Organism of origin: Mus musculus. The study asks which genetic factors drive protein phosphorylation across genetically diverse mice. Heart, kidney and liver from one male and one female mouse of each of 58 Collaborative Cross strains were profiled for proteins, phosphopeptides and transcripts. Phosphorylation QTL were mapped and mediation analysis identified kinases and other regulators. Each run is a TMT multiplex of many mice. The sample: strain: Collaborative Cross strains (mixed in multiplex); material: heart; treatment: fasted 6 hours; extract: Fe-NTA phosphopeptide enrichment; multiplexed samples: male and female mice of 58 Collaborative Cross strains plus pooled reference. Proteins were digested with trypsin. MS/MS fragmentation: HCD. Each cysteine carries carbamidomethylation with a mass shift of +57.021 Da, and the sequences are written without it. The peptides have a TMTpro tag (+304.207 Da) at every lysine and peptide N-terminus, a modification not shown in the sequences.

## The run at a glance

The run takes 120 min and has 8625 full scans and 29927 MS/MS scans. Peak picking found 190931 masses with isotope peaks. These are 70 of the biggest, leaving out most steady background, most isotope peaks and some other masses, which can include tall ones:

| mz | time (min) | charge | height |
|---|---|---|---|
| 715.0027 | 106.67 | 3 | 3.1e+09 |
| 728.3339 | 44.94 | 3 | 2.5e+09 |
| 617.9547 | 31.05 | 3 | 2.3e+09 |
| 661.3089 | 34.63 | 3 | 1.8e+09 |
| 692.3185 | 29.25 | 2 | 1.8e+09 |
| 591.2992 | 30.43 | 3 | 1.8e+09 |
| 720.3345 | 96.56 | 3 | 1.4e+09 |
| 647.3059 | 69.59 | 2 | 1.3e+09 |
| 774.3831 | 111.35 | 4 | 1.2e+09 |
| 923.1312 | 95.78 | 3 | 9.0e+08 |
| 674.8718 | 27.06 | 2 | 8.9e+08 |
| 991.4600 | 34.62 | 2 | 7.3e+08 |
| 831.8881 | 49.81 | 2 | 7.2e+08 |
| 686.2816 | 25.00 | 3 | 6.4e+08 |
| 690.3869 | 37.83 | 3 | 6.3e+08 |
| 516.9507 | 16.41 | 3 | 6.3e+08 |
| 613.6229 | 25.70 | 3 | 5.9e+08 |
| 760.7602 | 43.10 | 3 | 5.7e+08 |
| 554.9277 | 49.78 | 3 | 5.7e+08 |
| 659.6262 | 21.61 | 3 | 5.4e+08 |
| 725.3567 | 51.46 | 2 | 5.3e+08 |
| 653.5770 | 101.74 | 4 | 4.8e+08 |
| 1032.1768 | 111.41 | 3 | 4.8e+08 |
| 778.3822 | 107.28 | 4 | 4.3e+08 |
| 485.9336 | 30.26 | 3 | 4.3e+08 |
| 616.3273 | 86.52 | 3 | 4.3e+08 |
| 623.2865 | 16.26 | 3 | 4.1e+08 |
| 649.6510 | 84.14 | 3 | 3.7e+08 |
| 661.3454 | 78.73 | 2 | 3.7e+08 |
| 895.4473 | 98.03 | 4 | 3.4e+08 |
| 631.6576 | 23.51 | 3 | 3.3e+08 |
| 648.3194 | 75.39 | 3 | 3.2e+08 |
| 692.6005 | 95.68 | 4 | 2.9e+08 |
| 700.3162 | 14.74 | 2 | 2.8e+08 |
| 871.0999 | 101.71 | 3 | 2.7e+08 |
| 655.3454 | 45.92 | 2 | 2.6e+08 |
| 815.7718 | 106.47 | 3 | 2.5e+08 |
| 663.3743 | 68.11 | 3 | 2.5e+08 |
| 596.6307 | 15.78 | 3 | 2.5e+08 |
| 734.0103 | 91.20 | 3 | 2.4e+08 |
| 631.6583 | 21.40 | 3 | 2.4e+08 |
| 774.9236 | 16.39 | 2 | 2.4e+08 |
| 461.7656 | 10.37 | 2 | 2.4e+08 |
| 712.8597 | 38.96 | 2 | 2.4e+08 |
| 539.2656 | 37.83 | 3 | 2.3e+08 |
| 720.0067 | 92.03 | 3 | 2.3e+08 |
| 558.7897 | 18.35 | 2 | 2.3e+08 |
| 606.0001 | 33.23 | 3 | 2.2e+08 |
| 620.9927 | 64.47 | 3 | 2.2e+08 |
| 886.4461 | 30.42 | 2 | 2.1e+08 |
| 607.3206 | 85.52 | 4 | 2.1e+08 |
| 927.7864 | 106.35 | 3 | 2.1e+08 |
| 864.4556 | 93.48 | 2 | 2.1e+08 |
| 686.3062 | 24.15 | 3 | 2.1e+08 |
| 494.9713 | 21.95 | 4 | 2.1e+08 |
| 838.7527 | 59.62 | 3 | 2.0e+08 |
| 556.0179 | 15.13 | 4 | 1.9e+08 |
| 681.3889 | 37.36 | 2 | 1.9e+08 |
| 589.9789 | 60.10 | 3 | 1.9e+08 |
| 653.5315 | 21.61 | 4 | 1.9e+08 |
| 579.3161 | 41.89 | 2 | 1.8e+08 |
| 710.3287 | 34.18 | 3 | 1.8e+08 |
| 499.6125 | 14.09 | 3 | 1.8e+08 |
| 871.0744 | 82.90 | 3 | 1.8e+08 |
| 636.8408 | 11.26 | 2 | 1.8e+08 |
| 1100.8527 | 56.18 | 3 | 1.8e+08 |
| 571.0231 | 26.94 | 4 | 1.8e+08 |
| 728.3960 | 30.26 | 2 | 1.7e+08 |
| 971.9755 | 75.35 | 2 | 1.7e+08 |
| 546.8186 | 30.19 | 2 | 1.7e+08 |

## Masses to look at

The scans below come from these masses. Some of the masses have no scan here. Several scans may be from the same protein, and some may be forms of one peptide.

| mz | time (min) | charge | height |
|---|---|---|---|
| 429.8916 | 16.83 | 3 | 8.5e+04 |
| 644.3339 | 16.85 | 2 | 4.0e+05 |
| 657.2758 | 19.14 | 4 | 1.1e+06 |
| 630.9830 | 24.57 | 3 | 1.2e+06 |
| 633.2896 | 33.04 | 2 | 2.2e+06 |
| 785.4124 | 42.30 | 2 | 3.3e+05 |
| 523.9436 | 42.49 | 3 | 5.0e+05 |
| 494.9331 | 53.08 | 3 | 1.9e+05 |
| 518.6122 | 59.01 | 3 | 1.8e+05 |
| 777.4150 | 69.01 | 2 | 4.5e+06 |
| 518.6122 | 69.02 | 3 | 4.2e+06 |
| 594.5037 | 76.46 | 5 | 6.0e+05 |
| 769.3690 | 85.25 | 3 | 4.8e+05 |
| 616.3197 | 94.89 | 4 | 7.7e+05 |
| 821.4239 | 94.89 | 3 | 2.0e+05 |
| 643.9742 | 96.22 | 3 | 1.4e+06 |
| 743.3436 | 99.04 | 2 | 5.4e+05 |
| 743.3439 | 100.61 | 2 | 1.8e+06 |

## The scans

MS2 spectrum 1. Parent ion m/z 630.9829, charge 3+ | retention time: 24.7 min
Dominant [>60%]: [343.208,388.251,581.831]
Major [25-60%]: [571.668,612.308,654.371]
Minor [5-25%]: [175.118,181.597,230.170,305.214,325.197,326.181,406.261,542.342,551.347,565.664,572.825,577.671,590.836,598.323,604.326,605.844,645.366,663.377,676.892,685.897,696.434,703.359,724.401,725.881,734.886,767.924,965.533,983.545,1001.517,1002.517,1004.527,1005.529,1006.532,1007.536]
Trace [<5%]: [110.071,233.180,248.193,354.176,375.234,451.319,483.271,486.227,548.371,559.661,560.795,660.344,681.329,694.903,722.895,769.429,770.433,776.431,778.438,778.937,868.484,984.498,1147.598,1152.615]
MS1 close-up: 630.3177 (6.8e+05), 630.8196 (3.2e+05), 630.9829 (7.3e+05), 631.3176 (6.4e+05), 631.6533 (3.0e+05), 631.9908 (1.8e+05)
Identified fragments: {"175.118": "y1 +R", "343.208": "y3 +PA", "612.308": "y6 +PGD", "703.359": "y10²⁺", "486.227": "b1 +T(+79.97)", "325.197": "y3-H2O", "326.181": "y3-NH3", "681.329": "y7-H3PO4", "605.844": "y9-H3PO4²⁺", "654.371": "y10-H3PO4²⁺", "725.881": "b8-H3PO4²⁺", "598.323": "precursor-H3PO4³⁺", "305.214": "intact tag"}
Candidates:
* T(+79.97)PPKS(+79.97)PGDPAR 99%
Source protein: Tubulin polymerization-promoting protein (Tppp, Q7TQD2)

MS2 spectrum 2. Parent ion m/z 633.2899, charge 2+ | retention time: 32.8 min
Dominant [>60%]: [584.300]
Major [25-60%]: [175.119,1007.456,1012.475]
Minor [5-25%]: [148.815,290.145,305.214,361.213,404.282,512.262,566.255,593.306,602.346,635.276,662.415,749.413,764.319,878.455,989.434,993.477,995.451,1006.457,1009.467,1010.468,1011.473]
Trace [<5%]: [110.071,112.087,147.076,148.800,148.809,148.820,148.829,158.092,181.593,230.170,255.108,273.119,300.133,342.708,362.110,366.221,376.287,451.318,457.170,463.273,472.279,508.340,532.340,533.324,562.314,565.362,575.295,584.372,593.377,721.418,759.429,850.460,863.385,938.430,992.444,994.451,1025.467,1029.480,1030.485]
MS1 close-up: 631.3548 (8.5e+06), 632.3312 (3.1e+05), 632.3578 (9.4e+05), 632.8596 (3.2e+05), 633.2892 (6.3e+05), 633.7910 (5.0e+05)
Identified fragments: {"175.119": "y1 +R", "290.145": "y2 +D", "566.255": "y4 +FE", "404.282": "b1 +V", "533.324": "b2 +E", "158.092": "y1-NH3", "273.119": "y2-NH3", "635.276": "y5-H3PO4", "764.319": "y6-H3PO4", "602.346": "b3-H3PO4", "749.413": "b4-H3PO4", "878.455": "b5-H3PO4", "993.477": "b6-H3PO4", "376.287": "a1", "584.300": "precursor-H3PO4²⁺", "112.087": "R-NH3 immonium", "305.214": "intact tag"}
Candidates:
* VES(+79.97)FEDR 99%
Source protein: FYVE, RhoGEF and PH domain-containing protein 5 (Fgd5, Q80UZ0)

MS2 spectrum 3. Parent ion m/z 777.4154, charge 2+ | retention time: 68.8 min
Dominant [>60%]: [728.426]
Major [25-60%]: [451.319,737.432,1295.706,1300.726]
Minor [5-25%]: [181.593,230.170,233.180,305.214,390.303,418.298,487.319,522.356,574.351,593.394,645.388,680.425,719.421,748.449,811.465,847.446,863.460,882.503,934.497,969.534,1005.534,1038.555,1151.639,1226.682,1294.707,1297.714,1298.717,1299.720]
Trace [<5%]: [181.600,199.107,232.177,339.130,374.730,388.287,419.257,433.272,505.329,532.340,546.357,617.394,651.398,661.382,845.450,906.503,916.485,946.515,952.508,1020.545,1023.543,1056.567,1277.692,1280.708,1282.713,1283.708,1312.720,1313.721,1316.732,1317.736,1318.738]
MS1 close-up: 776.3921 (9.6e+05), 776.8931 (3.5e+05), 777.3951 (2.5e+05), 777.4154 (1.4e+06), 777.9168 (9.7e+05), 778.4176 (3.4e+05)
Identified fragments: {"451.319": "y1 +K", "522.356": "y2 +A", "593.394": "y3 +A", "680.425": "y4 +S", "811.465": "y5 +M", "882.503": "y6 +A", "969.534": "y7 +S", "418.298": "b1 +L", "505.329": "y2-NH3", "952.508": "y7-NH3", "1038.555": "y8-H3PO4", "487.319": "b2-H3PO4", "574.351": "b3-H3PO4", "645.388": "b4-H3PO4", "863.460": "b6-H3PO4", "934.497": "b7-H3PO4", "1005.534": "b8-H3PO4", "390.303": "a1", "728.426": "precursor-H3PO4²⁺", "305.214": "intact tag"}
Candidates:
* LS(+79.97)SAMSAAK 95%
Source protein: Malate dehydrogenase, cytoplasmic (Mdh1, P14152)

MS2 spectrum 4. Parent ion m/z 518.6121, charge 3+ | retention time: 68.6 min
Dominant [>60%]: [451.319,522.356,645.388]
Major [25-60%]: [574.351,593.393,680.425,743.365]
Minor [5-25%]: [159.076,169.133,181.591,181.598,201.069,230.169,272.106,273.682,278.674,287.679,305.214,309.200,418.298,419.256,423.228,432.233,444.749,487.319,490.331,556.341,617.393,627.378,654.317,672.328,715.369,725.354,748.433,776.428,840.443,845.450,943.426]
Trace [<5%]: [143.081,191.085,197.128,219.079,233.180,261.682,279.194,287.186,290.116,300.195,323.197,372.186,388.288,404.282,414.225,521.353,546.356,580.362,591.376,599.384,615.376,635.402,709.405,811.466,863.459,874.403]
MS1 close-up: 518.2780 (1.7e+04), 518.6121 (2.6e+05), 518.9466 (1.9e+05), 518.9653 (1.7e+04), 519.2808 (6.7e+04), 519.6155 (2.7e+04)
Same neutral mass as scan 3, in a different charge state and at about the same time. Recurring here: scan 3's b1, y1, y2, y3, y4 and y5.
Identified fragments: {"451.319": "y1 +K", "522.356": "y2 +A", "261.682": "y2²⁺", "593.393": "y3 +A", "680.425": "y4 +S", "811.466": "y5 +M", "418.298": "b1 +L", "672.328": "b3 +S(+79.97)S", "743.365": "b4 +A", "874.403": "b5 +M", "487.319": "b2-H3PO4", "574.351": "b3-H3PO4", "654.317": "b3-H2O", "645.388": "b4-H3PO4", "725.354": "b4-H2O", "776.428": "b5-H3PO4", "863.459": "b6-H3PO4", "943.426": "b6-H2O", "715.369": "a4", "143.081": "AA internal", "159.076": "SA internal", "191.085": "MS-CO internal", "201.069": "MS-H2O internal", "219.079": "MS internal", "272.106": "SAM-H2O internal", "290.116": "SAM internal", "305.214": "intact tag"}
Candidates:
* LS(+79.97)SAMSAAK 98%
Source protein: Malate dehydrogenase, cytoplasmic (Mdh1, P14152)

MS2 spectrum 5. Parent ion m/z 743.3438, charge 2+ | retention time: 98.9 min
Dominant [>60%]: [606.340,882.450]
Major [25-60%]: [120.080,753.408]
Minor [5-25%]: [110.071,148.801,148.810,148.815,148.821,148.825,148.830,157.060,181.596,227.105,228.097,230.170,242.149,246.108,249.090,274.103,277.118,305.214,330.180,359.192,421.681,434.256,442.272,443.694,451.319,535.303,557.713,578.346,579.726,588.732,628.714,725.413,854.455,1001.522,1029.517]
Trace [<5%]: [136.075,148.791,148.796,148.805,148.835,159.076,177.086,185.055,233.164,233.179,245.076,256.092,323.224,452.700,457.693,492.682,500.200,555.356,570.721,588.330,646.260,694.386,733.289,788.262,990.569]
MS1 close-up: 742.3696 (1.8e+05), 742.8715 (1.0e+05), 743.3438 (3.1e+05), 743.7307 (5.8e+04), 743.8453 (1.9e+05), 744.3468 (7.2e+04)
Identified fragments: {"177.086": "y2 +SA", "434.256": "b1 +E", "535.303": "b2 +T", "606.340": "b3 +A", "753.408": "b4 +F", "882.450": "b5 +E", "1029.517": "b6 +F", "159.076": "y2-H2O", "246.108": "y3-H3PO4", "359.192": "y4-H3PO4", "588.330": "b3-H2O", "578.346": "a3", "725.413": "a4", "854.455": "a5", "1001.522": "a6", "277.118": "FE internal", "120.080": "F immonium", "305.214": "intact tag"}
Candidates:
* ETAFEFLS(+79.97)SA 95%
* ETAFEFLSS(+79.97)A 5%
Localization is not certain.
Source protein: Malate dehydrogenase, cytoplasmic (Mdh1, P14152)

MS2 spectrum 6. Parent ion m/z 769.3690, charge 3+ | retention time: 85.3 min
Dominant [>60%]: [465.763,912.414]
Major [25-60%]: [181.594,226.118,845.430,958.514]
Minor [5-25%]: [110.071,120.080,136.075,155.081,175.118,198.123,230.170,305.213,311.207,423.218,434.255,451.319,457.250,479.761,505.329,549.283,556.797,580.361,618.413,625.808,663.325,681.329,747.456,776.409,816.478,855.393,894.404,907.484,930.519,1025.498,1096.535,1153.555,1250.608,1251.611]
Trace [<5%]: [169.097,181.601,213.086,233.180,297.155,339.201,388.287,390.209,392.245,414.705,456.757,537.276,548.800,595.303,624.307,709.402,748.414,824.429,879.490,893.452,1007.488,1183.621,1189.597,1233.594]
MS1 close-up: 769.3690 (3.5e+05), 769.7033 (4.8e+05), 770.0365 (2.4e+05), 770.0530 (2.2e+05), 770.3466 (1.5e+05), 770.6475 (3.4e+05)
Identified fragments: {"175.118": "y1 +R", "390.209": "y3 +SQ", "537.276": "y4 +F", "624.307": "y5 +S", "681.329": "y6 +G", "855.393": "y8 +SS", "912.414": "y9 +G", "1025.498": "y10 +I", "1096.535": "y11 +A", "1250.608": "y13 +PG", "625.808": "y13²⁺", "434.255": "b1 +E", "549.283": "b2 +D", "663.325": "b3 +N", "776.409": "b4 +L", "894.404": "y9-H2O", "1007.488": "y10-H2O", "845.430": "b5-H3PO4", "958.514": "b6-H3PO4", "1183.621": "b9-H3PO4", "748.414": "a4", "1153.555": "precursor²⁺", "155.081": "PG internal", "226.118": "PGA internal", "339.201": "LPGA internal", "120.080": "F immonium", "305.213": "intact tag", "1251.611": "y13 13C"}
Candidates:
* EDNLS(+79.97)LPGAIGSSGSFSQR 99%
Source protein: FYVE, RhoGEF and PH domain-containing protein 5 (Fgd5, Q80UZ0)

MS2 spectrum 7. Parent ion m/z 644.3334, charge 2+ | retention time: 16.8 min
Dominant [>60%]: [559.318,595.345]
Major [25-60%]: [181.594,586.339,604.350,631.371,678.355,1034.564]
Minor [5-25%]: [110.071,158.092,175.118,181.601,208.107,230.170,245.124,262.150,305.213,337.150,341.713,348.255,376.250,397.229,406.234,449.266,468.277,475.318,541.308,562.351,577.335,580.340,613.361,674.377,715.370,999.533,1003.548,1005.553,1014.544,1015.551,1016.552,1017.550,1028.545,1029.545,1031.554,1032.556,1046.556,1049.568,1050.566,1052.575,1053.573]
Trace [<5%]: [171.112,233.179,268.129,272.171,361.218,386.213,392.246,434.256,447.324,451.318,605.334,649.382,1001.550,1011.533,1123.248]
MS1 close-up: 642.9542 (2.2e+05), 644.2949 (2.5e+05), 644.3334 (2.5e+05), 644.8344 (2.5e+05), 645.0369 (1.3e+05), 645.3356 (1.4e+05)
Identified fragments: {"175.118": "y1 +R", "262.150": "y2 +S", "361.218": "y3 +V", "559.318": "y5 +PT", "376.250": "b1 +A", "475.318": "b2 +V", "562.351": "b3 +S", "158.092": "y1-NH3", "245.124": "y2-NH3", "541.308": "y5-H2O", "715.370": "y7-H3PO4", "631.371": "b4-H3PO4", "348.255": "a1", "447.324": "a2", "595.345": "precursor-H3PO4²⁺", "305.213": "intact tag"}
Candidates:
* AVSS(+79.97)PTVSR 95%
Source protein: Tubulin polymerization-promoting protein (Tppp, Q7TQD2)

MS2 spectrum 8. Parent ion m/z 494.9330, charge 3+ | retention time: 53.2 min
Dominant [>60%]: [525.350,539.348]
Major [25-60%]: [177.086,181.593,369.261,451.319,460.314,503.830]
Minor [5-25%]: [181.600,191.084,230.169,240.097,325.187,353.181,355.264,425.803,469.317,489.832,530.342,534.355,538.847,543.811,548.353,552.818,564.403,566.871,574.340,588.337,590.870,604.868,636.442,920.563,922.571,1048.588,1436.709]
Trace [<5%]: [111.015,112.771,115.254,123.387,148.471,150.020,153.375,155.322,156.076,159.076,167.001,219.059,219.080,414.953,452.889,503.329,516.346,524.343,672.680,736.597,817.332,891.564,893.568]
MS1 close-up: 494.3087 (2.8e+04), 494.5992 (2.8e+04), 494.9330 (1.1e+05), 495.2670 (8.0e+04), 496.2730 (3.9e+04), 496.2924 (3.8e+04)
Identified fragments: {"177.086": "y2 +SA", "369.261": "b1²⁺ +K", "425.803": "b2²⁺ +L", "552.818": "b4²⁺ +S(+79.97)S", "588.337": "b5²⁺ +A", "159.076": "y2-H2O", "460.314": "b3-H3PO4²⁺", "503.830": "b4-H3PO4²⁺", "543.811": "b4-H2O²⁺", "539.348": "b5-H3PO4²⁺", "604.868": "b6-H3PO4²⁺", "191.084": "MS-CO internal", "219.080": "MS internal"}
Candidates:
* KLS(+79.97)SAMSA 65%
* KLSS(+79.97)AMSA 35%
Localization is not certain.
Source protein: Malate dehydrogenase, cytoplasmic (Mdh1, P14152)

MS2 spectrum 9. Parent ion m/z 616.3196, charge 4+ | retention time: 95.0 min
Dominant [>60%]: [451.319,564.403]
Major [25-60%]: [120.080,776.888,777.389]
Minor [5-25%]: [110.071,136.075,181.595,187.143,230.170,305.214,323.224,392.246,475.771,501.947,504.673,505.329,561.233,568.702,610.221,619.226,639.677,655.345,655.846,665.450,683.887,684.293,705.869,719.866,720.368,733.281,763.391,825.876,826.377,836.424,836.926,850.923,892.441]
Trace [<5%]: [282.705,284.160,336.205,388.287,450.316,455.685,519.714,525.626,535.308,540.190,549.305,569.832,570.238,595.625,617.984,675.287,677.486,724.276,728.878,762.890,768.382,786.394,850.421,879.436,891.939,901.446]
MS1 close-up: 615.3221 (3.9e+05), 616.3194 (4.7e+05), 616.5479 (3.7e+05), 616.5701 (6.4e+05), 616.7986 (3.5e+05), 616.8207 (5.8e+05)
Identified fragments: {"451.319": "y1 +K", "564.403": "y2 +L", "282.705": "y2²⁺", "665.450": "y3 +T", "392.246": "b1 +S", "505.329": "b2 +I", "825.876": "b11²⁺", "475.771": "b6-H3PO4²⁺", "549.305": "b7-H3PO4²⁺", "655.345": "b9-H3PO4²⁺", "719.866": "b10-H3PO4²⁺", "776.888": "b11-H3PO4²⁺", "850.421": "b12-H3PO4²⁺", "120.080": "F immonium", "136.075": "Y immonium", "305.214": "intact tag", "655.846": "b9-H3PO4²⁺ 13C", "720.368": "b10-H3PO4²⁺ 13C", "777.389": "b11-H3PO4²⁺ 13C", "826.377": "b11²⁺ 13C", "850.923": "b12-H3PO4²⁺ 13C"}
Candidates:
* SIYGS(+79.97)RFPDENFTLK 99%
Source protein: Peptidyl-prolyl cis-trans isomerase F, mitochondrial (Ppif, Q99KR7)

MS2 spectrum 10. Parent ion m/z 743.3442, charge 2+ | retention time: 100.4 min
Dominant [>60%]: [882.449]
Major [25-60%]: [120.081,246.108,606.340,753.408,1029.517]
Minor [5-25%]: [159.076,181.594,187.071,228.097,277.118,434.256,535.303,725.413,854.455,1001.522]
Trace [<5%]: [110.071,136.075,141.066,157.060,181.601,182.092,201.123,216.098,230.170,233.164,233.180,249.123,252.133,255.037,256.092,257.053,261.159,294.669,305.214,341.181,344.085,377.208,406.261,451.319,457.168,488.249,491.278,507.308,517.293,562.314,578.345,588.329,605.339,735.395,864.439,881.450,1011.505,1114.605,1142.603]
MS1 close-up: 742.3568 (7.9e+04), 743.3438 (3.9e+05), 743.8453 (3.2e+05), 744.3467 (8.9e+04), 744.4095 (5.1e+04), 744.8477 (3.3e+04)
The same precursor as scan 5, but 2 min later. A modification may sit on another residue here, which would move the fragments between the two sites. Recurring here: that scan's b1, b2, b3, b4, b5 and b6.
Identified fragments: {"257.053": "y2 +S(+79.97)A", "344.085": "y3 +S", "457.168": "y4 +L", "434.256": "b1 +E", "535.303": "b2 +T", "606.340": "b3 +A", "753.408": "b4 +F", "882.449": "b5 +E", "1029.517": "b6 +F", "1142.603": "b7 +L", "159.076": "y2-H3PO4", "246.108": "y3-H3PO4", "517.293": "b2-H2O", "588.329": "b3-H2O", "735.395": "b4-H2O", "864.439": "b5-H2O", "1011.505": "b6-H2O", "406.261": "a1", "507.308": "a2", "578.345": "a3", "725.413": "a4", "854.455": "a5", "1001.522": "a6", "1114.605": "a7", "201.123": "LS internal", "233.164": "FL-CO internal", "249.123": "FE-CO internal", "255.037": "SS(+79.97) internal", "261.159": "FL internal", "277.118": "FE internal", "120.081": "F immonium", "305.214": "intact tag"}
Candidates:
* ETAFEFLSS(+79.97)A 90%
* ETAFEFLS(+79.97)SA 5%
Localization is not certain.
Source protein: Malate dehydrogenase, cytoplasmic (Mdh1, P14152)

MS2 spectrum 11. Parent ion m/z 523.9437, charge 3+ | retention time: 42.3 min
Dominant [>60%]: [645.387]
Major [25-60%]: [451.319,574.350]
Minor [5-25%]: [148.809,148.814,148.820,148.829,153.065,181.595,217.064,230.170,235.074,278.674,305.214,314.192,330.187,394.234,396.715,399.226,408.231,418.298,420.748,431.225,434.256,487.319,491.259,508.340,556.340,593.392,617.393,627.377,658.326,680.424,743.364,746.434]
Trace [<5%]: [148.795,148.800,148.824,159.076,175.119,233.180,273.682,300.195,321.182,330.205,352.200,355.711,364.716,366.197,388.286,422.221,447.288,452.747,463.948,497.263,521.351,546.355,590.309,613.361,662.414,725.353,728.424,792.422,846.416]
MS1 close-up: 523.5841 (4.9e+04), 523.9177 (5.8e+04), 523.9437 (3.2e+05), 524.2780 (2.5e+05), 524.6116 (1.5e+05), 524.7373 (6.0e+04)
Compared with scan 3, the neutral mass is about 15.99 Da heavier. Shared peaks include that scan's b1, y1, y3 and y4.
Identified fragments: {"451.319": "y1 +K", "593.392": "y3 +AA", "680.424": "y4 +S", "418.298": "b1 +L", "743.364": "b4 +S(+79.97)SA", "662.414": "y4-H2O", "487.319": "b2-H3PO4", "574.350": "b3-H3PO4", "645.387": "b4-H3PO4", "725.353": "b4-H2O", "792.422": "b5-H3PO4", "159.076": "SA internal", "217.064": "M(+15.99)S-H2O internal", "235.074": "M(+15.99)S internal", "305.214": "intact tag"}
Candidates:
* LS(+79.97)SAM(+15.99)SAAK 85%
* LSS(+79.97)AM(+15.99)SAAK 10%
Localization is not certain.
Source protein: Malate dehydrogenase, cytoplasmic (Mdh1, P14152)

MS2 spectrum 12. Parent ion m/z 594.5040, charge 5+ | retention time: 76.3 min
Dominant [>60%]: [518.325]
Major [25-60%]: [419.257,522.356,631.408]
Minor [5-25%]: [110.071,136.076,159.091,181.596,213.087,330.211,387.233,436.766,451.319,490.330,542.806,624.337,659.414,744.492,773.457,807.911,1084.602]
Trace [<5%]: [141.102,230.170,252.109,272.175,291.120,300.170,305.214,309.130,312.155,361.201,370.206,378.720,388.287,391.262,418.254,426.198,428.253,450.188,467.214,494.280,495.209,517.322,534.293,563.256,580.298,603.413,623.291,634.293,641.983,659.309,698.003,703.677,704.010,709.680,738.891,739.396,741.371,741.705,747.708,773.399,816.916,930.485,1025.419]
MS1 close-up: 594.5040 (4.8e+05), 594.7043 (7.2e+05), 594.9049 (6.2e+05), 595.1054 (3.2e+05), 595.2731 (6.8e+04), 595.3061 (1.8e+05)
Identified fragments: {"451.319": "y1 +K", "522.356": "y2 +A", "659.414": "y3 +H", "330.211": "y3²⁺", "773.457": "y4 +N", "387.233": "y4²⁺", "436.766": "y5²⁺ +V", "494.280": "y6²⁺ +D", "1084.602": "y7 +P", "542.806": "y7²⁺", "624.337": "y8²⁺ +Y", "738.891": "y10²⁺ +TQ", "623.291": "y13³⁺ +HSS(+79.97)", "419.257": "b1 +N", "518.325": "b2 +V", "631.408": "b3 +I", "744.492": "b4 +I", "378.720": "y4-NH3²⁺", "428.253": "y5-NH3²⁺", "534.293": "y7-NH3²⁺", "773.399": "y11-H3PO4²⁺", "816.916": "y12-H3PO4²⁺", "391.262": "a1", "490.330": "a2", "603.413": "a3", "213.087": "PD internal", "252.109": "NH internal", "272.175": "IW-CO internal", "300.170": "IW internal", "309.130": "GNH internal", "312.155": "PDV internal", "426.198": "PDVN internal", "495.209": "WGNH internal", "563.256": "PDVNH internal", "634.293": "PDVNHA internal", "110.071": "H immonium", "136.076": "Y immonium", "159.091": "W immonium", "305.214": "intact tag", "739.396": "y10²⁺ 13C"}
Candidates:
* NVIIWGNHSS(+79.97)TQYPDVNHAK 80%
* NVIIWGNHS(+79.97)STQYPDVNHAK 15%
* NVIIWGNHSST(+79.97)QYPDVNHAK 5%
Localization is not certain.
Source protein: Malate dehydrogenase, cytoplasmic (Mdh1, P14152)

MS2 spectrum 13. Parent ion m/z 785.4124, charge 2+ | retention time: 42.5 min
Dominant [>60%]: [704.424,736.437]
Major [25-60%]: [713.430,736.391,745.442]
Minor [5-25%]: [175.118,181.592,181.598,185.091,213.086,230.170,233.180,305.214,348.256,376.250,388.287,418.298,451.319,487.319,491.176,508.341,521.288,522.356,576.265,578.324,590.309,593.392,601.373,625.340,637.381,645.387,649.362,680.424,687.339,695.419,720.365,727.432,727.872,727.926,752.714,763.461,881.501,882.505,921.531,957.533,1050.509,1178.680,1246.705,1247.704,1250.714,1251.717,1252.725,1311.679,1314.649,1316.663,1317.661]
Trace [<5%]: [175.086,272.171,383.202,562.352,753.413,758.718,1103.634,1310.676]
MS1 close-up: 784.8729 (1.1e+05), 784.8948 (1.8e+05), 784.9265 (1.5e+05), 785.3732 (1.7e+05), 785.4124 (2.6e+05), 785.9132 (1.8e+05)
Same neutral mass as scan 11, in a different charge state and at about the same time. Recurring here: scan 11's b1, y1, y3 and y4.
Identified fragments: {"451.319": "y1 +K", "522.356": "y2 +A", "593.392": "y3 +A", "680.424": "y4 +S", "418.298": "b1 +L", "763.461": "y5-CH4SO", "921.531": "y7-CH4SO", "487.319": "b2-H3PO4", "645.387": "b4-H3PO4", "753.413": "precursor-CH4SO²⁺", "305.214": "intact tag"}
Candidates:
* LS(+79.97)SAM(+15.99)SAAK 85%
* LSS(+79.97)AM(+15.99)SAAK 10%
Localization is not certain.
Source protein: Malate dehydrogenase, cytoplasmic (Mdh1, P14152)

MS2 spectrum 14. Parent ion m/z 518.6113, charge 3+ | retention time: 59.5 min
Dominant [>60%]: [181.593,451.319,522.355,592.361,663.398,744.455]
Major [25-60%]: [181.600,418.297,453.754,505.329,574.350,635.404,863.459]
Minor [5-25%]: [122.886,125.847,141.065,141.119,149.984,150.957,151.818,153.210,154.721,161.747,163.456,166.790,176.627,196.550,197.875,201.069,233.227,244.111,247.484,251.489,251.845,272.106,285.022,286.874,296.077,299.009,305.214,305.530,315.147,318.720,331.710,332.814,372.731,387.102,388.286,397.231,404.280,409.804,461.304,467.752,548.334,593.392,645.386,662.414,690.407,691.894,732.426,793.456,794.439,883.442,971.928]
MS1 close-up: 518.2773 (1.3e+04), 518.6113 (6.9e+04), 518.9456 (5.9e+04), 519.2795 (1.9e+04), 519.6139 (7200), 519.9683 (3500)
Same precursor as scan 4, but 9 min earlier. A modification may sit on another residue here, which would move the fragments between the two sites. The peaks in common include scan 4's b1, y1, y2 and y3.
Identified fragments: {"451.319": "y1 +K", "522.355": "y2 +A", "593.392": "y3 +A", "418.297": "b1 +L", "505.329": "b2 +S", "592.361": "b3 +S", "663.398": "b4 +A", "794.439": "b5 +M", "662.414": "y4-H3PO4", "331.710": "y4-H3PO4²⁺", "793.456": "y5-H3PO4", "397.231": "y5-H3PO4²⁺", "574.350": "b3-H2O", "645.386": "b4-H2O", "863.459": "b6-H3PO4", "635.404": "a4", "305.214": "intact tag"}
Candidates:
* LSSAMS(+79.97)AAK 99%
Source protein: Malate dehydrogenase, cytoplasmic (Mdh1, P14152)

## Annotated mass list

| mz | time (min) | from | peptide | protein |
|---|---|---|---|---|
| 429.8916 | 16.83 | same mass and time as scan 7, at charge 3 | AVSS(+79.97)PTVSR | Tppp |
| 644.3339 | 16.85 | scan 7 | AVSS(+79.97)PTVSR | Tppp |
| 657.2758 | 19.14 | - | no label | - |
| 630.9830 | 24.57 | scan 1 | T(+79.97)PPKS(+79.97)PGDPAR | Tppp |
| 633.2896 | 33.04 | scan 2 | VES(+79.97)FEDR | Fgd5 |
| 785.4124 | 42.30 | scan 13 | LS(+79.97)SAM(+15.99)SAAK (site uncertain) | Mdh1 |
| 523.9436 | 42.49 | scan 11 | LS(+79.97)SAM(+15.99)SAAK (site uncertain) | Mdh1 |
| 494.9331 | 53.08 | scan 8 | KLS(+79.97)SAMSA (site uncertain) | Mdh1 |
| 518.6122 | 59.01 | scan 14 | LSSAMS(+79.97)AAK | Mdh1 |
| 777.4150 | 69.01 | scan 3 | LS(+79.97)SAMSAAK | Mdh1 |
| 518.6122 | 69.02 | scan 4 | LS(+79.97)SAMSAAK | Mdh1 |
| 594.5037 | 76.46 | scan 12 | NVIIWGNHSS(+79.97)TQYPDVNHAK (site uncertain) | Mdh1 |
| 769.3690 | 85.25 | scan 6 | EDNLS(+79.97)LPGAIGSSGSFSQR | Fgd5 |
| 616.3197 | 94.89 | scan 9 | SIYGS(+79.97)RFPDENFTLK | Ppif |
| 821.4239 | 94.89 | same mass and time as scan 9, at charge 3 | SIYGS(+79.97)RFPDENFTLK | Ppif |
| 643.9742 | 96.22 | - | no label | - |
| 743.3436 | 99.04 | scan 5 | ETAFEFLS(+79.97)SA (site uncertain) | Mdh1 |
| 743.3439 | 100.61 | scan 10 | ETAFEFLSS(+79.97)A (site uncertain) | Mdh1 |

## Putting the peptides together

- Scans 1 and 7: 2 peptides of Tubulin polymerization-promoting protein (Tppp, Q7TQD2). These scans cover residues 15-25 and 156-164 of its 218 residues.
- Scans 2 and 6: 2 peptides of FYVE, RhoGEF and PH domain-containing protein 5 (Fgd5, Q80UZ0). These scans cover residues 335-353 and 498-504 of its 1219 residues.
- Scans 3, 4, 5, 8, 10, 11, 12, 13 and 14: 4 peptides of Malate dehydrogenase, cytoplasmic (Mdh1, P14152). These scans cover residues 180-199, 239-248 and 325-334 of its 334 residues.